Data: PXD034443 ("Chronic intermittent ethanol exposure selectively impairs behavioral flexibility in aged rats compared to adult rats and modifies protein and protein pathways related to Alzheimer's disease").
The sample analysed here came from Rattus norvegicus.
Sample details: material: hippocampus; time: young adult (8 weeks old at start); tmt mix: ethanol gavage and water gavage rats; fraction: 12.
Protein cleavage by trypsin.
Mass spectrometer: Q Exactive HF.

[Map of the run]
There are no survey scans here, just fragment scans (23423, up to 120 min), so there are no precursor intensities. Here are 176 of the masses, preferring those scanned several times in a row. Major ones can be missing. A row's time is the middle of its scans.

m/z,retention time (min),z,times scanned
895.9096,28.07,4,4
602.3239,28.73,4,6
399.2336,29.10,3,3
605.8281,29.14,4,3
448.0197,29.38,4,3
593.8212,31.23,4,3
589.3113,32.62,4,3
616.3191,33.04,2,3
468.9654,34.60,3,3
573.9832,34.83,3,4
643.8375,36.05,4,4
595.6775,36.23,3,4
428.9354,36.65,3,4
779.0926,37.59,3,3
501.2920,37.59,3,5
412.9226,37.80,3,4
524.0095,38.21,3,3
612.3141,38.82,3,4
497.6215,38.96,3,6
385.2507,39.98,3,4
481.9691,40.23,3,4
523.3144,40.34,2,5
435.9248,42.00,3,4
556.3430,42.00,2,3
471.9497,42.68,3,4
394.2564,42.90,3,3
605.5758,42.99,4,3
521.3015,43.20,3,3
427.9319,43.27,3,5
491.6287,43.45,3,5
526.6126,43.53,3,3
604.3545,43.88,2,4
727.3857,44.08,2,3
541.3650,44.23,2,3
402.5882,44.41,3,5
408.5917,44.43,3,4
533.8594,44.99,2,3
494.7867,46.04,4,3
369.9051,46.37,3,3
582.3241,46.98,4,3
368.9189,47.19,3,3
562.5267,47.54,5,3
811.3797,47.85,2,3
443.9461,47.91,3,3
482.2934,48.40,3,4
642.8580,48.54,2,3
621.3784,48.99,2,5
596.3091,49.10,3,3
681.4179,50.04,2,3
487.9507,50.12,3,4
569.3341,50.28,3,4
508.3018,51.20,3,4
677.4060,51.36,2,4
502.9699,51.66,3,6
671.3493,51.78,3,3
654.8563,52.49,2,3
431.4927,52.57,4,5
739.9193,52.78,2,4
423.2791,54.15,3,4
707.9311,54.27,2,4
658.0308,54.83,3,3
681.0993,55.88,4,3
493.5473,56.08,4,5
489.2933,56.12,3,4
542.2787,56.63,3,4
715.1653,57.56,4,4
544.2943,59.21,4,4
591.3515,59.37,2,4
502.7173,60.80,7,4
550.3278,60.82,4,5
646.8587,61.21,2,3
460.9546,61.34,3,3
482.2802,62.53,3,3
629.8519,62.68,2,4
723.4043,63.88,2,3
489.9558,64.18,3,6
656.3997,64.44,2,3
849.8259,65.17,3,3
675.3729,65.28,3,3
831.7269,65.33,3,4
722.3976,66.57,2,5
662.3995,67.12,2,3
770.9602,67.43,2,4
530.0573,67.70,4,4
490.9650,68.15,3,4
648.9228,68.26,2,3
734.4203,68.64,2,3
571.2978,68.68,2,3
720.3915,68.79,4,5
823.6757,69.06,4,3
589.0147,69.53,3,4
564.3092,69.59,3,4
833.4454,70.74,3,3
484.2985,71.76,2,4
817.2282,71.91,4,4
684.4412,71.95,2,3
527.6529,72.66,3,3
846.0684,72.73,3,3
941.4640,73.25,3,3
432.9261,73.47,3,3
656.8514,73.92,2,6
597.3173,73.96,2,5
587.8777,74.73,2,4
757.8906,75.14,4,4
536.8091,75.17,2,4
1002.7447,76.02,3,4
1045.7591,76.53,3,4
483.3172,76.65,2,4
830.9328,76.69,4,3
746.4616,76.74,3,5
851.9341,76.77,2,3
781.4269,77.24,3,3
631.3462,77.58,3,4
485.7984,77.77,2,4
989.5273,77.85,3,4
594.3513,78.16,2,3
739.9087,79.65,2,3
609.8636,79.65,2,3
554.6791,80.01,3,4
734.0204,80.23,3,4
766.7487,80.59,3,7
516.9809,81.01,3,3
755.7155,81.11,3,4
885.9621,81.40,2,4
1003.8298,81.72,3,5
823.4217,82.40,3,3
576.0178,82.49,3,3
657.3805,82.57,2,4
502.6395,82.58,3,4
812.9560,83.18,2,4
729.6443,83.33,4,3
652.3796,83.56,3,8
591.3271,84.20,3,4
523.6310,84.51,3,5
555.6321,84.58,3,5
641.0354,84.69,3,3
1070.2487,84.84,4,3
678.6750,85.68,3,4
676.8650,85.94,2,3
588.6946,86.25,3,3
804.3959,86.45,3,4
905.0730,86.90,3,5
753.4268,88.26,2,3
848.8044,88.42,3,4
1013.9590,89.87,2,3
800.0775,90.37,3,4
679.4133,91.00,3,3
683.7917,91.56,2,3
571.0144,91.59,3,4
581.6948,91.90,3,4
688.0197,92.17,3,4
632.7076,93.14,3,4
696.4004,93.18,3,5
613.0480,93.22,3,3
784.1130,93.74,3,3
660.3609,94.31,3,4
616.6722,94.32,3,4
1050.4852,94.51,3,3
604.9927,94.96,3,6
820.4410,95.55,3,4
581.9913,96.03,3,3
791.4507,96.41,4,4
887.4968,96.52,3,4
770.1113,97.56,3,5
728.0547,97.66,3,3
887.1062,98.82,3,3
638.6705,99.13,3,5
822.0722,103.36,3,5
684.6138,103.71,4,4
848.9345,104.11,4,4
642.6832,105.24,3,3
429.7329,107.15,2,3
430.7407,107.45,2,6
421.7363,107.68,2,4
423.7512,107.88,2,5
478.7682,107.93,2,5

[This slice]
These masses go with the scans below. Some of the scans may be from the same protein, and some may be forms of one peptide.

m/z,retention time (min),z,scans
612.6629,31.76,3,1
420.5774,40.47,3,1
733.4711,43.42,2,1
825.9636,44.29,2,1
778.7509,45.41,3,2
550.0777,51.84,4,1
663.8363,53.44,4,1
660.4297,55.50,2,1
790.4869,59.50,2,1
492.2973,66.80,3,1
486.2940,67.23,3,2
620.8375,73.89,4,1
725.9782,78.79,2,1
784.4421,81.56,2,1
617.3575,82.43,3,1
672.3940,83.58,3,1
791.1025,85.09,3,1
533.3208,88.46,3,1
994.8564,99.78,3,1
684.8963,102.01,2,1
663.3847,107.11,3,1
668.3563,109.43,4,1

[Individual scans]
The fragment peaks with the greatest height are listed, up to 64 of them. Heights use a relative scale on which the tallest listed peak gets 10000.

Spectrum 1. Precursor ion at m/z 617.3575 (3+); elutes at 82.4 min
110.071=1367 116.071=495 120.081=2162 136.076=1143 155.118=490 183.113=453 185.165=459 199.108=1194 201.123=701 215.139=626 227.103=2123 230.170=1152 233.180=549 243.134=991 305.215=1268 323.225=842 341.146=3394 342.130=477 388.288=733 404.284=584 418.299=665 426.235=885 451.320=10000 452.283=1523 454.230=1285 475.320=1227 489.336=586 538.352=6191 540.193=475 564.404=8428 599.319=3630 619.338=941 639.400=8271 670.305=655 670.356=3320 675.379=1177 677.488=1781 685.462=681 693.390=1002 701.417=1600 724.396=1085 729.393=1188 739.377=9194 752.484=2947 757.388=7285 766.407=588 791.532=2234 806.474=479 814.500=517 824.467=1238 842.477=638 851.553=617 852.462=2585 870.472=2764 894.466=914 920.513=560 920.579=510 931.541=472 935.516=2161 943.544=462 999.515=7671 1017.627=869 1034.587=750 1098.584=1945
Ranking: {"[TMTpro]-FM[Oxidation]ASIEVITSK[TMTpro]": "confident, 99%"}
From: Sodium/calcium exchanger 2 (Slc8a2, P48768)
Peak labels:
110.071=1367[?] 116.071=495[?] 120.081=2162[F immonium] 136.076=1143[?] 155.118=490[?] 183.113=453[int. SI-H2O] 185.165=459[?] 199.108=1194[?] 201.123=701[int. SI] 215.139=626[int. IT] 227.103=2123[?] 230.170=1152[?] 233.180=549[?] 243.134=991[int. IE] 305.215=1268[tag ion] 323.225=842[?] 341.146=3394[?] 342.130=477[?] 388.288=733[?] 404.284=584[?] 418.299=665[?] 426.235=885[?] 451.320=10000[y1] 452.283=1523[b1] 454.230=1285[?] 475.320=1227[?] 489.336=586[?] 538.352=6191[y2] 540.193=475[?] 564.404=8428[?] 599.319=3630[b2] 619.338=941[?] 639.400=8271[y3] 670.305=655[?] 670.356=3320[b3] 675.379=1177[?] 677.488=1781[?] 685.462=681[?] 693.390=1002[b4-CH4SO] 701.417=1600[?] 724.396=1085[?] 729.393=1188[a4] 739.377=9194[b4-H2O] 752.484=2947[y4] 757.388=7285[b4] 766.407=588[?] 791.532=2234[?] 806.474=479[b5-CH4SO] 814.500=517[?] 824.467=1238[?] 842.477=638[a5] 851.553=617[y5] 852.462=2585[b5-H2O] 870.472=2764[b5] 894.466=914[?] 920.513=560[?] 920.579=510[?] 931.541=472[?] 935.516=2161[b6-CH4SO] 943.544=462[?] 999.515=7671[b6] 1017.627=869[?] 1034.587=750[b7-CH4SO] 1098.584=1945[b7]

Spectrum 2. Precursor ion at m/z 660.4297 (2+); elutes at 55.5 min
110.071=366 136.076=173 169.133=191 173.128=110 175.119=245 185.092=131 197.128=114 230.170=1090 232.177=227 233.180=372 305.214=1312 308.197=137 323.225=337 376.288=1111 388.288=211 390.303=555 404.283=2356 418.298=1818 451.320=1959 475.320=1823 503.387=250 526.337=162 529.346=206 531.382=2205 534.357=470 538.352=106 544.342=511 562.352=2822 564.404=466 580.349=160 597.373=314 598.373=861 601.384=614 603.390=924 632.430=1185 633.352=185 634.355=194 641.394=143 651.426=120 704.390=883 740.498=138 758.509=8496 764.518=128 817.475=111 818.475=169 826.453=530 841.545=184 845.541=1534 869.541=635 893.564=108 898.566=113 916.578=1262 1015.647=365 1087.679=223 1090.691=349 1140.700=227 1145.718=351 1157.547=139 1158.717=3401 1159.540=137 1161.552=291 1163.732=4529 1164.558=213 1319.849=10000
Ranking: {"[TMTpro]-VASPPIK[TMTpro]": "probable, 95%"}
From: Amidophosphoribosyltransferase (Ppat, P35433)
Peak labels:
110.071=366[?] 136.076=173[?] 169.133=191[?] 173.128=110[?] 175.119=245[?] 185.092=131[?] 197.128=114[?] 230.170=1090[?] 232.177=227[?] 233.180=372[?] 305.214=1312[tag ion] 308.197=137[int. PPI] 323.225=337[?] 376.288=1111[a1] 388.288=211[?] 390.303=555[?] 404.283=2356[b1] 418.298=1818[?] 451.320=1959[y1] 475.320=1823[b2] 503.387=250[?] 526.337=162[?] 529.346=206[?] 531.382=2205[?] 534.357=470[a3] 538.352=106[?] 544.342=511[b3-H2O] 562.352=2822[b3] 564.404=466[y2] 580.349=160[?] 597.373=314[?] 598.373=861[?] 601.384=614[?] 603.390=924[?] 632.430=1185[?] 633.352=185[?] 634.355=194[?] 641.394=143[b4-H2O] 651.426=120[precursor-H2O(2+)] 704.390=883[?] 740.498=138[y4-H2O] 758.509=8496[y4] 764.518=128[?] 817.475=111[?] 818.475=169[?] 826.453=530[?] 841.545=184[a6] 845.541=1534[y5] 869.541=635[b6] 893.564=108[?] 898.566=113[y6-H2O] 916.578=1262[y6] 1015.647=365[?] 1087.679=223[?] 1090.691=349[?] 1140.700=227[?] 1145.718=351[?] 1157.547=139[?] 1158.717=3401[?] 1159.540=137[?] 1161.552=291[?] 1163.732=4529[?] 1164.558=213[?] 1319.849=10000[precursor]

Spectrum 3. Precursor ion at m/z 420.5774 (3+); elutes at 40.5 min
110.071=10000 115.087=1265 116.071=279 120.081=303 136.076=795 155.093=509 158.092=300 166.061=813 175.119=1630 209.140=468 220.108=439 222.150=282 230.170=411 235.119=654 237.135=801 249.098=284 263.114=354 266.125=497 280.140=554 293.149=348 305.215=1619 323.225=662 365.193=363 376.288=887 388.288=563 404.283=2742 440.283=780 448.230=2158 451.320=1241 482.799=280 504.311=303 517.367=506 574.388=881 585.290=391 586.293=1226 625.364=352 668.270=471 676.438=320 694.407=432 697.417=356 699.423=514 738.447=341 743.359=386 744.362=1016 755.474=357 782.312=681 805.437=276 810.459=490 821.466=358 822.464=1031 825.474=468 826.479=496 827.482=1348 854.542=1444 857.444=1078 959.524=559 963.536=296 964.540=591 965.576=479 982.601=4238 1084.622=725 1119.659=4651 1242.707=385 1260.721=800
Ranking: {"[TMTpro]-VIGTHSWR": "confident, 99%"}
From: Sodium/calcium exchanger 2 (Slc8a2, P48768)
Peak labels:
110.071=10000[H immonium] 115.087=1265[?] 116.071=279[?] 120.081=303[?] 136.076=795[?] 155.093=509[?] 158.092=300[y1-NH3] 166.061=813[?] 175.119=1630[y1] 209.140=468[?] 220.108=439[?] 222.150=282[?] 230.170=411[?] 235.119=654[?] 237.135=801[?] 249.098=284[?] 263.114=354[?] 266.125=497[?] 280.140=554[?] 293.149=348[y4(2+)] 305.215=1619[tag ion] 323.225=662[?] 365.193=363[?] 376.288=887[a1] 388.288=563[?] 404.283=2742[b1] 440.283=780[?] 448.230=2158[y3] 451.320=1241[?] 482.799=280[?] 504.311=303[?] 517.367=506[b2] 574.388=881[b3] 585.290=391[y4] 586.293=1226[?] 625.364=352[?] 668.270=471[?] 676.438=320[?] 694.407=432[?] 697.417=356[?] 699.423=514[?] 738.447=341[?] 743.359=386[y6] 744.362=1016[?] 755.474=357[?] 782.312=681[?] 805.437=276[?] 810.459=490[?] 821.466=358[?] 822.464=1031[?] 825.474=468[?] 826.479=496[?] 827.482=1348[?] 854.542=1444[?] 857.444=1078[?] 959.524=559[?] 963.536=296[?] 964.540=591[?] 965.576=479[?] 982.601=4238[?] 1084.622=725[?] 1119.659=4651[?] 1242.707=385[?] 1260.721=800[?]

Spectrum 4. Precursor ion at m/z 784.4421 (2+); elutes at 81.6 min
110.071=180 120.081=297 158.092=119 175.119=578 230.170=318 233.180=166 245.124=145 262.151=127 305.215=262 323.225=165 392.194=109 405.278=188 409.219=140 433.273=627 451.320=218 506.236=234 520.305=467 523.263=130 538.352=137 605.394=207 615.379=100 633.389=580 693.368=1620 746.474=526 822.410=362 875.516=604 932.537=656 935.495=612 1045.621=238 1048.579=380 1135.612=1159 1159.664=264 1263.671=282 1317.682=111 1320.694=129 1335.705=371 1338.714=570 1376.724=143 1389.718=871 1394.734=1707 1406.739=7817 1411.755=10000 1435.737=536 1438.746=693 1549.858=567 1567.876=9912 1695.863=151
Ranking: {"[TMTpro]-QSILEGLNFSR": "confident, 99%"}
From: Family with sequence similarity 120 member A (Fam120a, D4AB03)
Peak labels:
110.071=180[?] 120.081=297[F immonium] 158.092=119[y1-NH3] 175.119=578[y1] 230.170=318[?] 233.180=166[?] 245.124=145[y2-NH3] 262.151=127[y2] 305.215=262[tag ion] 323.225=165[?] 392.194=109[y3-NH3] 405.278=188[a1] 409.219=140[y3] 433.273=627[b1] 451.320=218[?] 506.236=234[y4-NH3] 520.305=467[b2] 523.263=130[y4] 538.352=137[?] 605.394=207[a3] 615.379=100[b3-H2O] 633.389=580[b3] 693.368=1620[y6] 746.474=526[b4] 822.410=362[y7] 875.516=604[b5] 932.537=656[b6] 935.495=612[y8] 1045.621=238[b7] 1048.579=380[y9] 1135.612=1159[y10] 1159.664=264[b8] 1263.671=282[?] 1317.682=111[?] 1320.694=129[?] 1335.705=371[?] 1338.714=570[?] 1376.724=143[?] 1389.718=871[?] 1394.734=1707[?] 1406.739=7817[?] 1411.755=10000[?] 1435.737=536[?] 1438.746=693[?] 1549.858=567[?] 1567.876=9912[precursor] 1695.863=151[?]

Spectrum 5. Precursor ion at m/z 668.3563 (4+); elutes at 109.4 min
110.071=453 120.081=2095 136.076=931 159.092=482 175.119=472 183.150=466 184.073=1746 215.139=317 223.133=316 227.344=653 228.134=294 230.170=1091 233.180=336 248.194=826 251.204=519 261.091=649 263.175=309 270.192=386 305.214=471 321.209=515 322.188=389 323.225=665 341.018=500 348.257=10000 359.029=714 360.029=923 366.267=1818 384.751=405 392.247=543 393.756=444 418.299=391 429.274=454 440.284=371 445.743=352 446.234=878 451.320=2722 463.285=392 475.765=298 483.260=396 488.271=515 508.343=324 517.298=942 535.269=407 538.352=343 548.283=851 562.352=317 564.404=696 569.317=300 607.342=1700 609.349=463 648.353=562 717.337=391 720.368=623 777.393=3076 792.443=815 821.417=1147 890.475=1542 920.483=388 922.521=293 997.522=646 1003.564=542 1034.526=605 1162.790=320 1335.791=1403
Ranking: {"[TMTpro]-DDIEILMEFLLNVTTAPEFR": "confident, 99%"}
From: Cytochrome b-c1 complex subunit 2, mitochondrial (Uqcrc2, P32551)
Peak labels:
110.071=453[?] 120.081=2095[F immonium] 136.076=931[?] 159.092=482[?] 175.119=472[y1] 183.150=466[?] 184.073=1746[?] 215.139=317[?] 223.133=316[?] 227.344=653[?] 228.134=294[?] 230.170=1091[?] 233.180=336[?] 248.194=826[?] 251.204=519[?] 261.091=649[?] 263.175=309[?] 270.192=386[?] 305.214=471[tag ion] 321.209=515[?] 322.188=389[y2] 323.225=665[?] 341.018=500[?] 348.257=10000[?] 359.029=714[?] 360.029=923[?] 366.267=1818[?] 384.751=405[?] 392.247=543[a1] 393.756=444[?] 418.299=391[?] 429.274=454[?] 440.284=371[int. LLNV] 445.743=352[?] 446.234=878[?] 451.320=2722[?] 463.285=392[?] 475.765=298[?] 483.260=396[?] 488.271=515[?] 508.343=324[?] 517.298=942[?] 535.269=407[b2] 538.352=343[?] 548.283=851[y4] 562.352=317[?] 564.404=696[?] 569.317=300[?] 607.342=1700[?] 609.349=463[?] 648.353=562[b3] 717.337=391[?] 720.368=623[y6] 777.393=3076[b4] 792.443=815[?] 821.417=1147[y7] 890.475=1542[b5] 920.483=388[y8] 922.521=293[?] 997.522=646[?] 1003.564=542[b6] 1034.526=605[y9] 1162.790=320[?] 1335.791=1403[?]

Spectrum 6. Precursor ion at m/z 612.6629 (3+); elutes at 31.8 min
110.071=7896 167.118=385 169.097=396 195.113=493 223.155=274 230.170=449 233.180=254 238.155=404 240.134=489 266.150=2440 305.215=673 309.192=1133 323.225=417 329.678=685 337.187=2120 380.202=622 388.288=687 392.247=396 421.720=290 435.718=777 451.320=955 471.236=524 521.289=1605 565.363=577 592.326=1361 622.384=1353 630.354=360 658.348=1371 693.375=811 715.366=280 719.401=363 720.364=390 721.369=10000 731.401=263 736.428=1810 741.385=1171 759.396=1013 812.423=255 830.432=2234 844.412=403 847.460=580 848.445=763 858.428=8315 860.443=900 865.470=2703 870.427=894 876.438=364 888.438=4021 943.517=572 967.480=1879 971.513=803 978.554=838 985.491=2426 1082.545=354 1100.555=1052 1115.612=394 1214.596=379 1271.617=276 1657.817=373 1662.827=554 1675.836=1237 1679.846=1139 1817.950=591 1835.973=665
Ranking: {"[TMTpro]-SEAEHIENGNK[TMTpro]": "confident, 99%"}
From: Erbin (Erbin, A0A8I6AE43)
Peak labels:
110.071=7896[H immonium] 167.118=385[?] 169.097=396[?] 195.113=493[?] 223.155=274[?] 230.170=449[?] 233.180=254[?] 238.155=404[?] 240.134=489[?] 266.150=2440[?] 305.215=673[tag ion] 309.192=1133[?] 323.225=417[?] 329.678=685[?] 337.187=2120[?] 380.202=622[?] 388.288=687[?] 392.247=396[b1] 421.720=290[?] 435.718=777[?] 451.320=955[y1] 471.236=524[?] 521.289=1605[b2] 565.363=577[y2] 592.326=1361[b3] 622.384=1353[y3] 630.354=360[?] 658.348=1371[y9(2+)] 693.375=811[a4] 715.366=280[?] 719.401=363[y4-NH3] 720.364=390[?] 721.369=10000[b4] 731.401=263[?] 736.428=1810[y4] 741.385=1171[?] 759.396=1013[?] 812.423=255[?] 830.432=2234[a5] 844.412=403[?] 847.460=580[y5-H2O] 848.445=763[y5-NH3] 858.428=8315[b5] 860.443=900[?] 865.470=2703[y5] 870.427=894[?] 876.438=364[?] 888.438=4021[?] 943.517=572[a6] 967.480=1879[?] 971.513=803[b6] 978.554=838[y6] 985.491=2426[?] 1082.545=354[b7-H2O] 1100.555=1052[b7] 1115.612=394[y7] 1214.596=379[b8] 1271.617=276[b9] 1657.817=373[?] 1662.827=554[?] 1675.836=1237[?] 1679.846=1139[?] 1817.950=591[?] 1835.973=665[precursor]

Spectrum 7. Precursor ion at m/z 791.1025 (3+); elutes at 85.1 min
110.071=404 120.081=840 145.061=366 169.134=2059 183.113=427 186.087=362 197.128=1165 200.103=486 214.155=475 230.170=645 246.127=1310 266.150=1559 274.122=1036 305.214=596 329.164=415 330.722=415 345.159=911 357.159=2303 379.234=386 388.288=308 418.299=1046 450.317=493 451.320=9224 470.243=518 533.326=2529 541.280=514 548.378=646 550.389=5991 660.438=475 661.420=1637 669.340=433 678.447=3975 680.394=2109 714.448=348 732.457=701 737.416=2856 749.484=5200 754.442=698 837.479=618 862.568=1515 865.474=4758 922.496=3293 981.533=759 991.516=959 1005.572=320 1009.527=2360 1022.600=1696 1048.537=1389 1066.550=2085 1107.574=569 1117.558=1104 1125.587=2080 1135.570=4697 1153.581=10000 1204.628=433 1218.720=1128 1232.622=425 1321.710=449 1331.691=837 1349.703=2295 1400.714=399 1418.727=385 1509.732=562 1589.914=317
Ranking: {"[TMTpro]-LDFGQGSGSPVC[Carbamidomethyl]LAQVK[TMTpro]": "confident, 99%"}
From: Protein bassoon (Bsn, O88778)
Peak labels:
110.071=404[?] 120.081=840[F immonium] 145.061=366[int. GS] 169.134=2059[int. PV-CO] 183.113=427[?] 186.087=362[int. GQ] 197.128=1165[int. PV] 200.103=486[int. AQ] 214.155=475[?] 230.170=645[?] 246.127=1310[int. C[Carbamidomethyl]L-CO] 266.150=1559[?] 274.122=1036[int. C[Carbamidomethyl]L] 305.214=596[tag ion] 329.164=415[?] 330.722=415[?] 345.159=911[int. C[Carbamidomethyl]LA] 357.159=2303[int. PVC[Carbamidomethyl]] 379.234=386[?] 388.288=308[?] 418.299=1046[b1] 450.317=493[?] 451.320=9224[y1] 470.243=518[int. PVC[Carbamidomethyl]L] 533.326=2529[b2] 541.280=514[int. PVC[Carbamidomethyl]LA] 548.378=646[?] 550.389=5991[y2] 660.438=475[y3-H2O] 661.420=1637[y3-NH3] 669.340=433[int. PVC[Carbamidomethyl]LAQ] 678.447=3975[y3] 680.394=2109[b3] 714.448=348[?] 732.457=701[y4-NH3] 737.416=2856[b4] 749.484=5200[y4] 754.442=698[?] 837.479=618[a5] 862.568=1515[y5] 865.474=4758[b5] 922.496=3293[b6] 981.533=759[a7] 991.516=959[b7-H2O] 1005.572=320[y6-NH3] 1009.527=2360[b7] 1022.600=1696[y6] 1048.537=1389[b8-H2O] 1066.550=2085[b8] 1107.574=569[?] 1117.558=1104[?] 1125.587=2080[a9] 1135.570=4697[b9-H2O] 1153.581=10000[b9] 1204.628=433[?] 1218.720=1128[y8] 1232.622=425[b10-H2O] 1321.710=449[a11] 1331.691=837[b11-H2O] 1349.703=2295[b11] 1400.714=399[?] 1418.727=385[?] 1509.732=562[b12] 1589.914=317[?]

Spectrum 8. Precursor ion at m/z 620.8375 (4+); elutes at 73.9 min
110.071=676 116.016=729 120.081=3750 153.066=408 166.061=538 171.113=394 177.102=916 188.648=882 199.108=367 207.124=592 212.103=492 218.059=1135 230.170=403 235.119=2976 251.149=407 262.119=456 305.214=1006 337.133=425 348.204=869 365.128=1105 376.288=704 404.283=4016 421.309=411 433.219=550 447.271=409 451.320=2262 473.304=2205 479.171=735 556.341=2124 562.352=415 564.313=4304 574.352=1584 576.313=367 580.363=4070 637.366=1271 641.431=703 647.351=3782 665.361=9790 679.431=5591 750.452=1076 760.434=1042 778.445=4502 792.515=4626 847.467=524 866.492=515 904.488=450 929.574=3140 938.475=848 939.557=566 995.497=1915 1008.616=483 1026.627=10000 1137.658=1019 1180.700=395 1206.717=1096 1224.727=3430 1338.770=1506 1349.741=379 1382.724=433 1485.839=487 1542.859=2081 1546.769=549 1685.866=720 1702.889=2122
Ranking: {"[TMTpro]-VC[Carbamidomethyl]TLC[Carbamidomethyl]GFNPTPHLVEK[TMTpro]": "confident, 99%"}
From: Protein bassoon (Bsn, O88778)
Peak labels:
110.071=676[H immonium] 116.016=729[?] 120.081=3750[F immonium] 153.066=408[?] 166.061=538[?] 171.113=394[int. PT-CO] 177.102=916[?] 188.648=882[?] 199.108=367[int. PT] 207.124=592[int. PH-CO] 212.103=492[int. NP] 218.059=1135[int. C[Carbamidomethyl]G] 230.170=403[?] 235.119=2976[int. PH] 251.149=407[int. HL] 262.119=456[int. FN] 305.214=1006[tag ion] 337.133=425[?] 348.204=869[int. PHL] 365.128=1105[int. C[Carbamidomethyl]GF] 376.288=704[a1] 404.283=4016[b1] 421.309=411[?] 433.219=550[int. PTPH] 447.271=409[int. PHLV] 451.320=2262[y1] 473.304=2205[?] 479.171=735[int. C[Carbamidomethyl]GFN] 556.341=2124[?] 562.352=415[y2-H2O] 564.313=4304[b2] 574.352=1584[?] 576.313=367[int. PHLVE] 580.363=4070[y2] 637.366=1271[a3] 641.431=703[?] 647.351=3782[b3-H2O] 665.361=9790[b3] 679.431=5591[y3] 750.452=1076[a4] 760.434=1042[b4-H2O] 778.445=4502[b4] 792.515=4626[y4] 847.467=524[?] 866.492=515[?] 904.488=450[?] 929.574=3140[y5] 938.475=848[b5] 939.557=566[?] 995.497=1915[b6] 1008.616=483[y6-H2O] 1026.627=10000[y6] 1137.658=1019[?] 1180.700=395[?] 1206.717=1096[y8-H2O] 1224.727=3430[y8] 1338.770=1506[y9] 1349.741=379[?] 1382.724=433[?] 1485.839=487[y10] 1542.859=2081[y11] 1546.769=549[?] 1685.866=720[y12-NH3] 1702.889=2122[y12]

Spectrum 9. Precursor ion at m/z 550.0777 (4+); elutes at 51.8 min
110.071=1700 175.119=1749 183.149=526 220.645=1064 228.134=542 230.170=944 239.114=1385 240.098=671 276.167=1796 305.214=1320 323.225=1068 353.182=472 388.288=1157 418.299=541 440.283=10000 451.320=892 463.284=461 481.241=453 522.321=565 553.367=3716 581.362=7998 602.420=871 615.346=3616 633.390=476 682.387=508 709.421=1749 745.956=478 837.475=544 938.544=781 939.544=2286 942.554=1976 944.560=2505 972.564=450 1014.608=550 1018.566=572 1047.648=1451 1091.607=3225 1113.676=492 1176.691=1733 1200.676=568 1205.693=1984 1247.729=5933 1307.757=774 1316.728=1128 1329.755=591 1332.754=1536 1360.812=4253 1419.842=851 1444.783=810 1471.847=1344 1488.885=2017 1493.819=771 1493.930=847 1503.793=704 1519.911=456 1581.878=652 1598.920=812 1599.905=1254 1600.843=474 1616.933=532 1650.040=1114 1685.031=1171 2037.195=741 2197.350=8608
Ranking: {"[TMTpro]-YLQQLAEK[TMTpro]PLETR": "confident, 98%"}
From: AMP deaminase 2 (Ampd2, Q02356)
Peak labels:
110.071=1700[?] 175.119=1749[y1] 183.149=526[?] 220.645=1064[?] 228.134=542[?] 230.170=944[?] 239.114=1385[?] 240.098=671[?] 276.167=1796[y2] 305.214=1320[tag ion] 323.225=1068[?] 353.182=472[?] 388.288=1157[?] 418.299=541[?] 440.283=10000[a1] 451.320=892[?] 463.284=461[?] 481.241=453[?] 522.321=565[?] 553.367=3716[a2] 581.362=7998[b2] 602.420=871[?] 615.346=3616[y5] 633.390=476[int. AEK[TMTpro]] 682.387=508[?] 709.421=1749[b3] 745.956=478[?] 837.475=544[b4] 938.544=781[?] 939.544=2286[?] 942.554=1976[?] 944.560=2505[?] 972.564=450[?] 1014.608=550[?] 1018.566=572[?] 1047.648=1451[y6] 1091.607=3225[?] 1113.676=492[?] 1176.691=1733[y7] 1200.676=568[?] 1205.693=1984[?] 1247.729=5933[y8] 1307.757=774[?] 1316.728=1128[?] 1329.755=591[?] 1332.754=1536[?] 1360.812=4253[y9] 1419.842=851[?] 1444.783=810[?] 1471.847=1344[y10-NH3] 1488.885=2017[?] 1493.819=771[?] 1493.930=847[?] 1503.793=704[?] 1519.911=456[?] 1581.878=652[?] 1598.920=812[y11-H2O] 1599.905=1254[y11-NH3] 1600.843=474[?] 1616.933=532[y11] 1650.040=1114[?] 1685.031=1171[?] 2037.195=741[?] 2197.350=8608[?]

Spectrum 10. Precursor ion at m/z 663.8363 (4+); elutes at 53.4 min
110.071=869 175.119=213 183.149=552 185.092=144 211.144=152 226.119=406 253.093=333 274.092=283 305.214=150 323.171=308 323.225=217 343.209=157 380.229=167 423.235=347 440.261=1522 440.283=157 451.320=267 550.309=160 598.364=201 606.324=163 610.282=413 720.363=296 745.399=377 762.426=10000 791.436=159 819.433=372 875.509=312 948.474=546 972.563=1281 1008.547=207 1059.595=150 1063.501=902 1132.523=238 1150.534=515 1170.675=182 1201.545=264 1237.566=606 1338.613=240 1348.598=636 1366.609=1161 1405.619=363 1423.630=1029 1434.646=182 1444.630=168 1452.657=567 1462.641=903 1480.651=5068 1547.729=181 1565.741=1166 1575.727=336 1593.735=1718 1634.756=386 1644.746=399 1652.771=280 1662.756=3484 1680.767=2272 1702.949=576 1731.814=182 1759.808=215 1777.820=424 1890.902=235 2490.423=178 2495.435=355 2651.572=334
Ranking: {"[TMTpro]-HDYVEDSSEGGLSPLPPQPPAR": "confident, 99%"}
From: Protein bassoon (Bsn, O88778)
Peak labels:
110.071=869[H immonium] 175.119=213[y1] 183.149=552[int. PL-CO] 185.092=144[int. SP] 211.144=152[int. PL] 226.119=406[int. PQ] 253.093=333[?] 274.092=283[?] 305.214=150[tag ion] 323.171=308[int. PPQ] 323.225=217[?] 343.209=157[y3] 380.229=167[?] 423.235=347[y4-NH3] 440.261=1522[y4] 440.283=157[?] 451.320=267[?] 550.309=160[?] 598.364=201[?] 606.324=163[?] 610.282=413[b8-H2O(2+)] 720.363=296[b3] 745.399=377[y7-NH3] 762.426=10000[y7] 791.436=159[a4] 819.433=372[b4] 875.509=312[y8] 948.474=546[b5] 972.563=1281[y9] 1008.547=207[?] 1059.595=150[y10] 1063.501=902[b6] 1132.523=238[b7-H2O] 1150.534=515[b7] 1170.675=182[?] 1201.545=264[?] 1237.566=606[b8] 1338.613=240[a9] 1348.598=636[b9-H2O] 1366.609=1161[b9] 1405.619=363[b10-H2O] 1423.630=1029[b10] 1434.646=182[?] 1444.630=168[?] 1452.657=567[a11] 1462.641=903[b11-H2O] 1480.651=5068[b11] 1547.729=181[?] 1565.741=1166[a12] 1575.727=336[b12-H2O] 1593.735=1718[b12] 1634.756=386[?] 1644.746=399[?] 1652.771=280[a13] 1662.756=3484[b13-H2O] 1680.767=2272[b13] 1702.949=576[?] 1731.814=182[?] 1759.808=215[b14-H2O] 1777.820=424[b14] 1890.902=235[b15] 2490.423=178[?] 2495.435=355[?] 2651.572=334[?]

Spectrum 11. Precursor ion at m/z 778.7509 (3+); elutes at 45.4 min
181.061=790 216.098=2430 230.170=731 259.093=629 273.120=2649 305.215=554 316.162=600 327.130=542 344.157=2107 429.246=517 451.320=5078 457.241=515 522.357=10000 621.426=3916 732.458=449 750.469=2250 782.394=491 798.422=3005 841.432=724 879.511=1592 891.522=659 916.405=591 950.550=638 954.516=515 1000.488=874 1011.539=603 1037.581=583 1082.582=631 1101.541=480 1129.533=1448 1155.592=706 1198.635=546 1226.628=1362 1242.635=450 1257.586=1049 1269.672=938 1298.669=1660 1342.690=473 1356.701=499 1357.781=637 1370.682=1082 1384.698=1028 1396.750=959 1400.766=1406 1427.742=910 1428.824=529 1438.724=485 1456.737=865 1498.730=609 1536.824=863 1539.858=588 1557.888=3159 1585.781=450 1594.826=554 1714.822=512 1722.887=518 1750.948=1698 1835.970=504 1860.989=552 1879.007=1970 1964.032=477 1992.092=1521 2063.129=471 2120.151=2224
Ranking: {"SQGAIQGRPPYAASAEEVAK[TMTpro]": "confident, 99%"}
From: Family with sequence similarity 120 member A (Fam120a, D4AB03)
Peak labels:
181.061=790[?] 216.098=2430[b2] 230.170=731[?] 259.093=629[int. EE] 273.120=2649[b3] 305.215=554[tag ion] 316.162=600[a4] 327.130=542[b4-NH3] 344.157=2107[b4] 429.246=517[a5] 451.320=5078[y1] 457.241=515[b5] 522.357=10000[y2] 621.426=3916[y3] 732.458=449[y4-H2O] 750.469=2250[y4] 782.394=491[?] 798.422=3005[b8] 841.432=724[?] 879.511=1592[y5] 891.522=659[?] 916.405=591[?] 950.550=638[y6] 954.516=515[?] 1000.488=874[?] 1011.539=603[?] 1037.581=583[y7] 1082.582=631[?] 1101.541=480[?] 1129.533=1448[?] 1155.592=706[b11] 1198.635=546[a12] 1226.628=1362[b12] 1242.635=450[?] 1257.586=1049[?] 1269.672=938[?] 1298.669=1660[?] 1342.690=473[?] 1356.701=499[a14] 1357.781=637[?] 1370.682=1082[?] 1384.698=1028[b14] 1396.750=959[?] 1400.766=1406[?] 1427.742=910[?] 1428.824=529[?] 1438.724=485[?] 1456.737=865[?] 1498.730=609[?] 1536.824=863[y12] 1539.858=588[?] 1557.888=3159[?] 1585.781=450[?] 1594.826=554[?] 1714.822=512[?] 1722.887=518[?] 1750.948=1698[?] 1835.970=504[?] 1860.989=552[y15-NH3] 1879.007=1970[?] 1964.032=477[?] 1992.092=1521[?] 2063.129=471[?] 2120.151=2224[?]

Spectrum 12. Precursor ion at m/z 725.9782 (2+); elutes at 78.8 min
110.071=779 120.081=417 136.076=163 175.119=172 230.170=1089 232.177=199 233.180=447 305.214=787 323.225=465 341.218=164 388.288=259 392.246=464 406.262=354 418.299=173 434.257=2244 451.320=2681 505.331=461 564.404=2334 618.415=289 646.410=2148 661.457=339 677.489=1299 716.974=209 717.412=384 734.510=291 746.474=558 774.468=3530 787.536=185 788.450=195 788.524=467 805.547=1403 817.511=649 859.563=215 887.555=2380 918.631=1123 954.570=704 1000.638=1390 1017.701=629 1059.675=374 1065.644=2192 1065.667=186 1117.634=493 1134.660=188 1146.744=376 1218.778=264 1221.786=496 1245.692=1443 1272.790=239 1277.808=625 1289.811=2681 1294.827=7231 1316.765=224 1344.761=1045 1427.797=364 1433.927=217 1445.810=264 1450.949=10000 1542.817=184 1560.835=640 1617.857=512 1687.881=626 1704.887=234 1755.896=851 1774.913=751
Ranking: {"[TMTpro]-EVIQILK[TMTpro]": "likely, 80%", "[TMTpro]-EVLQLLK[TMTpro]": "unlikely, 5%", "[TMTpro]-EVIQLIK[TMTpro]": "unlikely, 5%", "[TMTpro]-EVLQILK[TMTpro]": "unlikely, 5%"}
From: Sodium/calcium exchanger 2 (Slc8a2, P48768) (or a close relative)
Peak labels (first sequence):
110.071=779[?] 120.081=417[?] 136.076=163[?] 175.119=172[?] 230.170=1089[?] 232.177=199[?] 233.180=447[?] 305.214=787[tag ion] 323.225=465[?] 341.218=164[int. VIQ] 388.288=259[?] 392.246=464[?] 406.262=354[a1] 418.299=173[?] 434.257=2244[b1] 451.320=2681[y1] 505.331=461[a2] 564.404=2334[y2] 618.415=289[a3] 646.410=2148[b3] 661.457=339[?] 677.489=1299[y3] 716.974=209[precursor-H2O(2+)] 717.412=384[?] 734.510=291[?] 746.474=558[a4] 774.468=3530[b4] 787.536=185[y4-H2O] 788.450=195[?] 788.524=467[y4-NH3] 805.547=1403[y4] 817.511=649[?] 859.563=215[a5] 887.555=2380[b5] 918.631=1123[y5] 954.570=704[?] 1000.638=1390[b6] 1017.701=629[y6] 1059.675=374[?] 1065.644=2192[?] 1065.667=186[?] 1117.634=493[?] 1134.660=188[?] 1146.744=376[?] 1218.778=264[?] 1221.786=496[?] 1245.692=1443[?] 1272.790=239[?] 1277.808=625[?] 1289.811=2681[?] 1294.827=7231[?] 1316.765=224[?] 1344.761=1045[?] 1427.797=364[?] 1433.927=217[?] 1445.810=264[?] 1450.949=10000[precursor] 1542.817=184[?] 1560.835=640[?] 1617.857=512[?] 1687.881=626[?] 1704.887=234[?] 1755.896=851[?] 1774.913=751[?]
Probable second peptide in the scan: [TMTpro]-SPLDAVLK[TMTpro] [z=2] - 717.41 = b4, 734.51 = y4, 788.45 = b5, 1059.68 = y7

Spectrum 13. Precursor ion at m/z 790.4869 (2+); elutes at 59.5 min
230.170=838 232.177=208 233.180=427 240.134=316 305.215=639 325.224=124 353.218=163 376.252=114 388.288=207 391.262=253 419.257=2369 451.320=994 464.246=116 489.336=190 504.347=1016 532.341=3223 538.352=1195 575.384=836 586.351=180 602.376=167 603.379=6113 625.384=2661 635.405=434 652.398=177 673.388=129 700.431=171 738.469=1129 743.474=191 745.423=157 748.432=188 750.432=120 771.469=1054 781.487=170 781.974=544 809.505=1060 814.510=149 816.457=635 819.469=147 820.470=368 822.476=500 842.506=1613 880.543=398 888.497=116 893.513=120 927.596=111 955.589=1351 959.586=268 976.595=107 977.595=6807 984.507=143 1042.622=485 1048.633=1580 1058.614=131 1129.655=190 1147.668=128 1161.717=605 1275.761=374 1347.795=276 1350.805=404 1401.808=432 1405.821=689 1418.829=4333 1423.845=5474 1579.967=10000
Ranking: {"[TMTpro]-NLAPAAISSK[TMTpro]": "confident, 99%"}
From: Protein bassoon (Bsn, O88778)
Peak labels:
230.170=838[?] 232.177=208[?] 233.180=427[?] 240.134=316[int. APA] 305.215=639[tag ion] 325.224=124[?] 353.218=163[int. LAPA] 376.252=114[?] 388.288=207[?] 391.262=253[a1] 419.257=2369[b1] 451.320=994[y1] 464.246=116[?] 489.336=190[?] 504.347=1016[a2] 532.341=3223[b2] 538.352=1195[y2] 575.384=836[a3] 586.351=180[b3-NH3] 602.376=167[?] 603.379=6113[b3] 625.384=2661[y3] 635.405=434[?] 652.398=177[?] 673.388=129[?] 700.431=171[b4] 738.469=1129[y4] 743.474=191[a5] 745.423=157[?] 748.432=188[?] 750.432=120[?] 771.469=1054[b5] 781.487=170[precursor-H2O(2+)] 781.974=544[precursor-NH3(2+)] 809.505=1060[y5] 814.510=149[a6] 816.457=635[?] 819.469=147[?] 820.470=368[?] 822.476=500[?] 842.506=1613[b6] 880.543=398[y6] 888.497=116[?] 893.513=120[?] 927.596=111[a7] 955.589=1351[b7] 959.586=268[y7-H2O] 976.595=107[?] 977.595=6807[y7] 984.507=143[?] 1042.622=485[b8] 1048.633=1580[y8] 1058.614=131[?] 1129.655=190[b9] 1147.668=128[?] 1161.717=605[y9] 1275.761=374[?] 1347.795=276[?] 1350.805=404[?] 1401.808=432[?] 1405.821=689[?] 1418.829=4333[?] 1423.845=5474[?] 1579.967=10000[precursor]

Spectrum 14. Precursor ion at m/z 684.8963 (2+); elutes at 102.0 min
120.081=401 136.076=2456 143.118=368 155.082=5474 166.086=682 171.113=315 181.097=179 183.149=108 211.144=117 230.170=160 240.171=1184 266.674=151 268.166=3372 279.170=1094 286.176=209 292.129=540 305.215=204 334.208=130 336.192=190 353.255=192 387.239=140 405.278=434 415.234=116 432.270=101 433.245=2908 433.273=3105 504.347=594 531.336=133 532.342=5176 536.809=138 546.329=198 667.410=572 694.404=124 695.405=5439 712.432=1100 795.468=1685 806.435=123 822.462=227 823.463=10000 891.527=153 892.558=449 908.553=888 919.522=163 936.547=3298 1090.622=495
Ranking: {"[TMTpro]-QVYQLPGLF": "confident, 99%"}
From: Mitochondrial carrier homolog 2 (Mtch2, A0A0G2K7P7)
Peak labels:
120.081=401[F immonium] 136.076=2456[Y immonium] 143.118=368[int. GL-CO] 155.082=5474[int. PG] 166.086=682[y1] 171.113=315[int. GL] 181.097=179[?] 183.149=108[int. LP-CO] 211.144=117[int. LP] 230.170=160[?] 240.171=1184[?] 266.674=151[?] 268.166=3372[int. LPG] 279.170=1094[y2] 286.176=209[?] 292.129=540[int. YQ] 305.215=204[tag ion] 334.208=130[?] 336.192=190[y3] 353.255=192[?] 387.239=140[?] 405.278=434[a1] 415.234=116[y4-H2O] 432.270=101[?] 433.245=2908[y4] 433.273=3105[b1] 504.347=594[a2] 531.336=133[?] 532.342=5176[b2] 536.809=138[?] 546.329=198[y5] 667.410=572[a3] 694.404=124[?] 695.405=5439[b3] 712.432=1100[?] 795.468=1685[a4] 806.435=123[b4-NH3] 822.462=227[?] 823.463=10000[b4] 891.527=153[?] 892.558=449[?] 908.553=888[a5] 919.522=163[b5-NH3] 936.547=3298[b5] 1090.622=495[b7]

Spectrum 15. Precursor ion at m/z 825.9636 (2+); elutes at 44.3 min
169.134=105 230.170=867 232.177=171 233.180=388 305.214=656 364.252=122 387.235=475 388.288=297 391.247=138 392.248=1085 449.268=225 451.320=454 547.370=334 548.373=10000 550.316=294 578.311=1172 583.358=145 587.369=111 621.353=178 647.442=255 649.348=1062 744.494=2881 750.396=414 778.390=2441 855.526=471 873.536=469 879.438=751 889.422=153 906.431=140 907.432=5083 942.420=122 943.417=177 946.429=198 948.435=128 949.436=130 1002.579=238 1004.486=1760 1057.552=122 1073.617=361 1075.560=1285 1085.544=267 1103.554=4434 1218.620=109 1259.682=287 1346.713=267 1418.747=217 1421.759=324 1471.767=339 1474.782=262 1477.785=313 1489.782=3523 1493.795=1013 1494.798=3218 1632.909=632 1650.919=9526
Ranking: {"[TMTpro]-SGEAEEPVPK[TMTpro]": "confident, 99%"}
From: Protein bassoon (Bsn, O88778)
Peak labels:
169.134=105[?] 230.170=867[?] 232.177=171[?] 233.180=388[?] 305.214=656[tag ion] 364.252=122[a1] 387.235=475[?] 388.288=297[?] 391.247=138[?] 392.248=1085[b1] 449.268=225[b2] 451.320=454[y1] 547.370=334[?] 548.373=10000[y2] 550.316=294[a3] 578.311=1172[b3] 583.358=145[?] 587.369=111[?] 621.353=178[a4] 647.442=255[y3] 649.348=1062[b4] 744.494=2881[y4] 750.396=414[a5] 778.390=2441[b5] 855.526=471[y5-H2O] 873.536=469[y5] 879.438=751[a6] 889.422=153[b6-H2O] 906.431=140[?] 907.432=5083[b6] 942.420=122[?] 943.417=177[?] 946.429=198[?] 948.435=128[?] 949.436=130[?] 1002.579=238[y6] 1004.486=1760[b7] 1057.552=122[?] 1073.617=361[y7] 1075.560=1285[a8] 1085.544=267[b8-H2O] 1103.554=4434[b8] 1218.620=109[?] 1259.682=287[y9] 1346.713=267[?] 1418.747=217[?] 1421.759=324[?] 1471.767=339[?] 1474.782=262[?] 1477.785=313[?] 1489.782=3523[?] 1493.795=1013[?] 1494.798=3218[?] 1632.909=632[?] 1650.919=9526[precursor]

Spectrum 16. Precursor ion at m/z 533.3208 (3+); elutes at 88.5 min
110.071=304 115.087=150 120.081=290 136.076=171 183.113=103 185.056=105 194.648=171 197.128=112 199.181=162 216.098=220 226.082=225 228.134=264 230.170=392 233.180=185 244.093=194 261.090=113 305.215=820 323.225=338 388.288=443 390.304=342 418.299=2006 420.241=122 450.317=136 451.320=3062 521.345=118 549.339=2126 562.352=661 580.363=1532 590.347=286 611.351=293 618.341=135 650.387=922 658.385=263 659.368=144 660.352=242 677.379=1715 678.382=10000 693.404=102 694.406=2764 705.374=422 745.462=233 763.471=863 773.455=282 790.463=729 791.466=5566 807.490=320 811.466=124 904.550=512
Ranking: {"[TMTpro]-LMELLNEK[TMTpro]": "confident, 99%"}
From: DEP domain containing MTOR-interacting protein (Deptor, A0A8I6AIZ7)
Peak labels:
110.071=304[?] 115.087=150[?] 120.081=290[?] 136.076=171[?] 183.113=103[?] 185.056=105[?] 194.648=171[?] 197.128=112[?] 199.181=162[?] 216.098=220[int. NE-CO] 226.082=225[int. NE-H2O] 228.134=264[int. LN] 230.170=392[?] 233.180=185[?] 244.093=194[int. NE] 261.090=113[int. ME] 305.215=820[tag ion] 323.225=338[?] 388.288=443[?] 390.304=342[a1] 418.299=2006[b1] 420.241=122[?] 450.317=136[?] 451.320=3062[y1] 521.345=118[a2] 549.339=2126[b2] 562.352=661[y2-H2O] 580.363=1532[y2] 590.347=286[?] 611.351=293[?] 618.341=135[?] 650.387=922[a3] 658.385=263[?] 659.368=144[?] 660.352=242[?] 677.379=1715[y3-NH3] 678.382=10000[b3] 693.404=102[?] 694.406=2764[y3] 705.374=422[?] 745.462=233[?] 763.471=863[a4] 773.455=282[b4-H2O] 790.463=729[y4-NH3] 791.466=5566[b4] 807.490=320[y4] 811.466=124[?] 904.550=512[b5]

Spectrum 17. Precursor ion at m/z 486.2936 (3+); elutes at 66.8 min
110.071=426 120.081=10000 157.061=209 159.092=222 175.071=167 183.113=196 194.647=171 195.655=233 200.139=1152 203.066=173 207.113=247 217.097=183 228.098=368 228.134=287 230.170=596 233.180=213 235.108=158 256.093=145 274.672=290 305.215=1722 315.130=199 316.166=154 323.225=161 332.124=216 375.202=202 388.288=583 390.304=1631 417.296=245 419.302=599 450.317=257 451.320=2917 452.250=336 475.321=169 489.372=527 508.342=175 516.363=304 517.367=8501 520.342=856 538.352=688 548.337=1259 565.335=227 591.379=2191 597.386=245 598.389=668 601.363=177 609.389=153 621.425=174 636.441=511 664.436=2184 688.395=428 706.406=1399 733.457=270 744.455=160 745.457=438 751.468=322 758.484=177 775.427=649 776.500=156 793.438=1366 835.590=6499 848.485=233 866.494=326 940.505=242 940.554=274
Ranking: {"[TMTpro]-IVFSDAS[Dehydrated]K[TMTpro]": "possible, 55%", "[TMTpro]-IVFSD[Dehydrated]ASK[TMTpro]": "unlikely, 25%", "something unlisted": "unlikely, 20%"}
From: Protein bassoon (Bsn, O88778), if the peptide is right
Peak labels (first sequence):
110.071=426[?] 120.081=10000[F immonium] 157.061=209[?] 159.092=222[?] 175.071=167[int. SD-CO] 183.113=196[?] 194.647=171[?] 195.655=233[?] 200.139=1152[?] 203.066=173[int. SD] 207.113=247[int. FS-CO] 217.097=183[int. FS-H2O] 228.098=368[?] 228.134=287[?] 230.170=596[?] 233.180=213[?] 235.108=158[int. FS] 256.093=145[int. DAS[Dehydrated]] 274.672=290[?] 305.215=1722[tag ion] 315.130=199[?] 316.166=154[?] 323.225=161[?] 332.124=216[?] 375.202=202[?] 388.288=583[?] 390.304=1631[a1] 417.296=245[?] 419.302=599[?] 450.317=257[?] 451.320=2917[y1] 452.250=336[?] 475.321=169[?] 489.372=527[a2] 508.342=175[?] 516.363=304[?] 517.367=8501[b2] 520.342=856[y2] 538.352=688[?] 548.337=1259[?] 565.335=227[?] 591.379=2191[y3] 597.386=245[?] 598.389=668[?] 601.363=177[?] 609.389=153[?] 621.425=174[?] 636.441=511[a3] 664.436=2184[b3] 688.395=428[y4-H2O] 706.406=1399[y4] 733.457=270[b4-H2O] 744.455=160[?] 745.457=438[?] 751.468=322[b4] 758.484=177[?] 775.427=649[y5-H2O] 776.500=156[?] 793.438=1366[y5] 835.590=6499[?] 848.485=233[b5-H2O] 866.494=326[b5] 940.505=242[y6] 940.554=274[?]

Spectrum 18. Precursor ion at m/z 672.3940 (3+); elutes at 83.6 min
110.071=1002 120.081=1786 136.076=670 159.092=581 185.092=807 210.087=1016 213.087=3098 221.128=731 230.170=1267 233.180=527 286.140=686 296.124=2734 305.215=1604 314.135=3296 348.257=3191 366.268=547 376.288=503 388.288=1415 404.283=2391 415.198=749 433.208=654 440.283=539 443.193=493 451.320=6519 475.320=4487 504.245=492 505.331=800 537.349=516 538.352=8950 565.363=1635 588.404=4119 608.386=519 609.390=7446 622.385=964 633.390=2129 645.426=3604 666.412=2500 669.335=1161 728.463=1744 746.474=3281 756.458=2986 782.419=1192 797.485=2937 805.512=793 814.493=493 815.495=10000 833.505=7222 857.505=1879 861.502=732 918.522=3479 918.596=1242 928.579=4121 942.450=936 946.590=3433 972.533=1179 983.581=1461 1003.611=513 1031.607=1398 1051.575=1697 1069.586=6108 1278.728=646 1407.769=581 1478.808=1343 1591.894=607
Ranking: {"[TMTpro]-VALGTSIPDTFASK[TMTpro]": "confident, 99%"}
From: Sodium/calcium exchanger 2 (Slc8a2, P48768)
Peak labels:
110.071=1002[?] 120.081=1786[F immonium] 136.076=670[?] 159.092=581[?] 185.092=807[int. PD-CO] 210.087=1016[?] 213.087=3098[int. PD] 221.128=731[?] 230.170=1267[?] 233.180=527[?] 286.140=686[?] 296.124=2734[int. PDT-H2O] 305.215=1604[tag ion] 314.135=3296[int. PDT] 348.257=3191[?] 366.268=547[?] 376.288=503[a1] 388.288=1415[?] 404.283=2391[b1] 415.198=749[?] 433.208=654[?] 440.283=539[?] 443.193=493[?] 451.320=6519[y1] 475.320=4487[b2] 504.245=492[?] 505.331=800[?] 537.349=516[?] 538.352=8950[y2] 565.363=1635[?] 588.404=4119[b3] 608.386=519[?] 609.390=7446[y3] 622.385=964[?] 633.390=2129[?] 645.426=3604[b4] 666.412=2500[?] 669.335=1161[?] 728.463=1744[b5-H2O] 746.474=3281[b5] 756.458=2986[y4] 782.419=1192[?] 797.485=2937[?] 805.512=793[a6] 814.493=493[?] 815.495=10000[b6-H2O] 833.505=7222[b6] 857.505=1879[y5] 861.502=732[?] 918.522=3479[?] 918.596=1242[a7] 928.579=4121[b7-H2O] 942.450=936[?] 946.590=3433[b7] 972.533=1179[y6] 983.581=1461[?] 1003.611=513[?] 1031.607=1398[?] 1051.575=1697[y7-H2O] 1069.586=6108[y7] 1278.728=646[?] 1407.769=581[?] 1478.808=1343[?] 1591.894=607[?]

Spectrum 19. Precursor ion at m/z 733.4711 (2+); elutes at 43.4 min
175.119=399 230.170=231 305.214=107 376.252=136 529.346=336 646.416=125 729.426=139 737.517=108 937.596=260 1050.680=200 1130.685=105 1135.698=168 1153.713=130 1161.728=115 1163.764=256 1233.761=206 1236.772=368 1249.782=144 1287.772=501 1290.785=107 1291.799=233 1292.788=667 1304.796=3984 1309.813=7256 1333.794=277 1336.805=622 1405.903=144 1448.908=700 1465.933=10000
Ranking: {"[TMTpro]-K[TMTpro]AELLQR": "possible, 60%", "[TMTpro]-K[TMTpro]AEIIQR": "unlikely, 30%"}
From: Protein bassoon (Bsn, O88778) (or a close relative)
Peak labels (first sequence):
175.119=399[y1] 230.170=231[?] 305.214=107[tag ion] 376.252=136[?] 529.346=336[y4] 646.416=125[b6(2+)] 729.426=139[y6] 737.517=108[b1] 937.596=260[b3] 1050.680=200[b4] 1130.685=105[?] 1135.698=168[?] 1153.713=130[?] 1161.728=115[?] 1163.764=256[b5] 1233.761=206[?] 1236.772=368[?] 1249.782=144[?] 1287.772=501[?] 1290.785=107[?] 1291.799=233[?] 1292.788=667[?] 1304.796=3984[?] 1309.813=7256[?] 1333.794=277[?] 1336.805=622[?] 1405.903=144[?] 1448.908=700[?] 1465.933=10000[precursor]

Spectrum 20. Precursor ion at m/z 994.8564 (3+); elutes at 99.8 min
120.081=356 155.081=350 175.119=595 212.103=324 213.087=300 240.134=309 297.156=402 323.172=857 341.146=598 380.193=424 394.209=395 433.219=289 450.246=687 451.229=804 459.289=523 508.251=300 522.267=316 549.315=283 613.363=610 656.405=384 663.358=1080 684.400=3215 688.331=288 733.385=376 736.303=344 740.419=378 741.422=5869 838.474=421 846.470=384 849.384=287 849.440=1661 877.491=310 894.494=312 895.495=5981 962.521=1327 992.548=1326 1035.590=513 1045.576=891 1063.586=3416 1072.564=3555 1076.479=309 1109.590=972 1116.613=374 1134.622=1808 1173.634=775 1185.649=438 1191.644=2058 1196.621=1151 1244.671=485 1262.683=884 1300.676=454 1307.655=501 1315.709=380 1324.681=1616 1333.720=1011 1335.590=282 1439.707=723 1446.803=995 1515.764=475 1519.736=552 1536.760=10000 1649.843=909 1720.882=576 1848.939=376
Ranking: {"[TMTpro]-PGPGAGPGPAAGAALPDQSFLWNVFQR": "probable, 95%"}
From: Programmed cell death protein 6 (Pdcd6, G3V7W1)
Peak labels:
120.081=356[F immonium] 155.081=350[int. GP] 175.119=595[y1] 212.103=324[int. GPG] 213.087=300[int. PD] 240.134=309[int. PAA] 297.156=402[int. GPAA] 323.172=857[int. PGPA] 341.146=598[int. PDQ] 380.193=424[int. PGAGP] 394.209=395[int. PGPAA] 433.219=289[y3-NH3] 450.246=687[y3] 451.229=804[int. PGPAAG] 459.289=523[b2] 508.251=300[?] 522.267=316[?] 549.315=283[y4] 613.363=610[b4] 656.405=384[a5] 663.358=1080[y5] 684.400=3215[b5] 688.331=288[int. PDQSFL] 733.385=376[?] 736.303=344[?] 740.419=378[?] 741.422=5869[b6] 838.474=421[b7] 846.470=384[?] 849.384=287[?] 849.440=1661[y6] 877.491=310[b8-H2O] 894.494=312[?] 895.495=5981[b8] 962.521=1327[y7] 992.548=1326[b9] 1035.590=513[a10] 1045.576=891[b10-H2O] 1063.586=3416[b10] 1072.564=3555[?] 1076.479=309[?] 1109.590=972[y8] 1116.613=374[b11-H2O] 1134.622=1808[b11] 1173.634=775[b12-H2O] 1185.649=438[?] 1191.644=2058[b12] 1196.621=1151[y9] 1244.671=485[b13-H2O] 1262.683=884[b13] 1300.676=454[?] 1307.655=501[y10-NH3] 1315.709=380[b14-H2O] 1324.681=1616[y10] 1333.720=1011[b14] 1335.590=282[?] 1439.707=723[y11] 1446.803=995[b15] 1515.764=475[?] 1519.736=552[y12-NH3] 1536.760=10000[y12] 1649.843=909[y13] 1720.882=576[y14] 1848.939=376[y16]

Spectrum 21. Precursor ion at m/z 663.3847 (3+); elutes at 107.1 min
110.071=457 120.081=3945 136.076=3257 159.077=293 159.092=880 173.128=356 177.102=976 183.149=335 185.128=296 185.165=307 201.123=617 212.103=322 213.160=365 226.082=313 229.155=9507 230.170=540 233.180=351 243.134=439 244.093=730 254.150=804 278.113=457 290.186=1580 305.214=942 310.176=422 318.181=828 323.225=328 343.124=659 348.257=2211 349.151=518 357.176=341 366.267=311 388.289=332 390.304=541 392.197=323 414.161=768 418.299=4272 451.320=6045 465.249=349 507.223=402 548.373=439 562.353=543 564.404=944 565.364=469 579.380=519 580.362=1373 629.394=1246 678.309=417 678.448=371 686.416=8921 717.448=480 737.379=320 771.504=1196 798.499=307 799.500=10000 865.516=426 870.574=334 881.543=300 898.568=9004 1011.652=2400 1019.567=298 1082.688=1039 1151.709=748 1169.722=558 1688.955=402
Ranking: {"[TMTpro]-LPNGLVIASLENYAPL": "confident, 99%"}
From: Cytochrome b-c1 complex subunit 2, mitochondrial (Uqcrc2, P32551)
Peak labels:
110.071=457[?] 120.081=3945[?] 136.076=3257[Y immonium] 159.077=293[int. AS] 159.092=880[?] 173.128=356[int. SL-CO] 177.102=976[?] 183.149=335[?] 185.128=296[int. IA] 185.165=307[int. LV-CO] 201.123=617[int. SL] 212.103=322[int. PN] 213.160=365[int. LV] 226.082=313[int. EN-H2O] 229.155=9507[y2] 230.170=540[?] 233.180=351[?] 243.134=439[int. LE] 244.093=730[int. EN] 254.150=804[?] 278.113=457[int. NY] 290.186=1580[?] 305.214=942[tag ion] 310.176=422[?] 318.181=828[?] 323.225=328[?] 343.124=659[?] 348.257=2211[?] 349.151=518[int. NYA] 357.176=341[int. LEN] 366.267=311[?] 388.289=332[?] 390.304=541[a1] 392.197=323[?] 414.161=768[?] 418.299=4272[b1] 451.320=6045[?] 465.249=349[?] 507.223=402[?] 548.373=439[?] 562.353=543[?] 564.404=944[?] 565.364=469[?] 579.380=519[?] 580.362=1373[?] 629.394=1246[b3] 678.309=417[?] 678.448=371[?] 686.416=8921[b4] 717.448=480[?] 737.379=320[?] 771.504=1196[a5] 798.499=307[?] 799.500=10000[b5] 865.516=426[?] 870.574=334[a6] 881.543=300[b6-NH3] 898.568=9004[b6] 1011.652=2400[b7] 1019.567=298[?] 1082.688=1039[b8] 1151.709=748[b9-H2O] 1169.722=558[b9] 1688.955=402[b13]

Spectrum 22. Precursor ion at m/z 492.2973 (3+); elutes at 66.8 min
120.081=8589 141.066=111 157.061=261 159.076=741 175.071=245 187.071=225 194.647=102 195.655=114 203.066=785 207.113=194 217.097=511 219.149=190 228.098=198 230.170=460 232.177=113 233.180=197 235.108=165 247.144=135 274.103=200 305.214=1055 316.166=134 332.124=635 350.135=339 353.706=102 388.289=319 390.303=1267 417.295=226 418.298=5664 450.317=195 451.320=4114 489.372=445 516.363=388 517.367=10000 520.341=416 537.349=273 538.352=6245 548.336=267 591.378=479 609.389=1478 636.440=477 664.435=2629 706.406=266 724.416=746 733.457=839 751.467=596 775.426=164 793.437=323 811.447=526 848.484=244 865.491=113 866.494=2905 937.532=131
Ranking: {"[TMTpro]-IVFSDASK[TMTpro]": "confident, 99%"}
From: Protein bassoon (Bsn, O88778)
Peak labels:
120.081=8589[F immonium] 141.066=111[int. AS-H2O] 157.061=261[?] 159.076=741[int. AS] 175.071=245[int. SD-CO] 187.071=225[int. DA] 194.647=102[?] 195.655=114[?] 203.066=785[int. SD] 207.113=194[int. FS-CO] 217.097=511[int. FS-H2O] 219.149=190[int. VF-CO] 228.098=198[?] 230.170=460[?] 232.177=113[?] 233.180=197[?] 235.108=165[int. FS] 247.144=135[int. VF] 274.103=200[int. SDA] 305.214=1055[tag ion] 316.166=134[?] 332.124=635[int. FSD-H2O] 350.135=339[int. FSD] 353.706=102[y4-H2O(2+)] 388.289=319[?] 390.303=1267[a1] 417.295=226[?] 418.298=5664[b1] 450.317=195[?] 451.320=4114[y1] 489.372=445[a2] 516.363=388[?] 517.367=10000[b2] 520.341=416[y2-H2O] 537.349=273[?] 538.352=6245[y2] 548.336=267[?] 591.378=479[y3-H2O] 609.389=1478[y3] 636.440=477[a3] 664.435=2629[b3] 706.406=266[y4-H2O] 724.416=746[y4] 733.457=839[b4-H2O] 751.467=596[b4] 775.426=164[?] 793.437=323[y5-H2O] 811.447=526[y5] 848.484=244[b5-H2O] 865.491=113[?] 866.494=2905[b5] 937.532=131[b6]

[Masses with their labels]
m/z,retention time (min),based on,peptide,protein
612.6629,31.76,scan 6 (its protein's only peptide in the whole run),[TMTpro]-SEAEHIENGNK[TMTpro],Erbin (rests on one peptide)
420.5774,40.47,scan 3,[TMTpro]-VIGTHSWR,Slc8a2
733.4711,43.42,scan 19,[TMTpro]-K[TMTpro]AELLQR (I or L uncertain),Bsn (or a close relative)
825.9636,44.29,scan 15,[TMTpro]-SGEAEEPVPK[TMTpro],Bsn
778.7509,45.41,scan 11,SQGAIQGRPPYAASAEEVAK[TMTpro],Fam120a
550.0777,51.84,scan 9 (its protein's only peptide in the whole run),[TMTpro]-YLQQLAEK[TMTpro]PLETR,Ampd2 (rests on one peptide)
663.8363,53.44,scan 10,[TMTpro]-HDYVEDSSEGGLSPLPPQPPAR,Bsn
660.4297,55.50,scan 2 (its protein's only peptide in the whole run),[TMTpro]-VASPPIK[TMTpro],Ppat (rests on one peptide)
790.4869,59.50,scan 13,[TMTpro]-NLAPAAISSK[TMTpro],Bsn
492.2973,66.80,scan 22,[TMTpro]-IVFSDASK[TMTpro],Bsn
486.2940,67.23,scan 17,[TMTpro]-IVFSDAS[Dehydrated]K[TMTpro] (uncertain),"Bsn, if the peptide is right"
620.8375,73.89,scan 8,[TMTpro]-VC[Carbamidomethyl]TLC[Carbamidomethyl]GFNPTPHLVEK[TMTpro],Bsn
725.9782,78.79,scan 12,[TMTpro]-EVIQILK[TMTpro] (I or L uncertain),Slc8a2 (or a close relative)
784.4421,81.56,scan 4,[TMTpro]-QSILEGLNFSR,Fam120a
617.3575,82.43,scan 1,[TMTpro]-FM[Oxidation]ASIEVITSK[TMTpro],Slc8a2
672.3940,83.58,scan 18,[TMTpro]-VALGTSIPDTFASK[TMTpro],Slc8a2
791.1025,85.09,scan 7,[TMTpro]-LDFGQGSGSPVC[Carbamidomethyl]LAQVK[TMTpro],Bsn
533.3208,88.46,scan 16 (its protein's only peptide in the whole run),[TMTpro]-LMELLNEK[TMTpro],Deptor (rests on one peptide)
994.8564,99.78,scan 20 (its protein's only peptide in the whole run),[TMTpro]-PGPGAGPGPAAGAALPDQSFLWNVFQR,Pdcd6 (rests on one peptide)
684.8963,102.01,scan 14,[TMTpro]-QVYQLPGLF,Mtch2
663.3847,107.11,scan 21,[TMTpro]-LPNGLVIASLENYAPL,Uqcrc2
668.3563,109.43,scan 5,[TMTpro]-DDIEILMEFLLNVTTAPEFR,Uqcrc2

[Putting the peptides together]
- Scans 1, 3, 12 and 18: 4 peptides of Sodium/calcium exchanger 2 (Slc8a2, P48768). These scans cover residues 93-103, 314-320, 685-692 and 789-802 of its 921 residues. 1 of the peptides could also come from a close relative.
- Scans 4 and 11: 2 peptides of Family with sequence similarity 120 member A (Fam120a, D4AB03). These scans cover residues 838-848 and 1008-1027 of its 1116 residues.
- Scans 5 and 21: 2 peptides of Cytochrome b-c1 complex subunit 2, mitochondrial (Uqcrc2, P32551). These scans cover residues 42-57 and 127-146 of its 452 residues.
- Scans 7, 8, 10, 13, 15, 19 and 22: 7 peptides of Protein bassoon (Bsn, O88778). These scans cover residues 383-390, 489-504, 655-664, 809-830, 1189-1195, 1752-1768 and 3342-3351 of its 3938 residues. 1 of the peptides could also come from a close relative. Scan 17 may belong here too.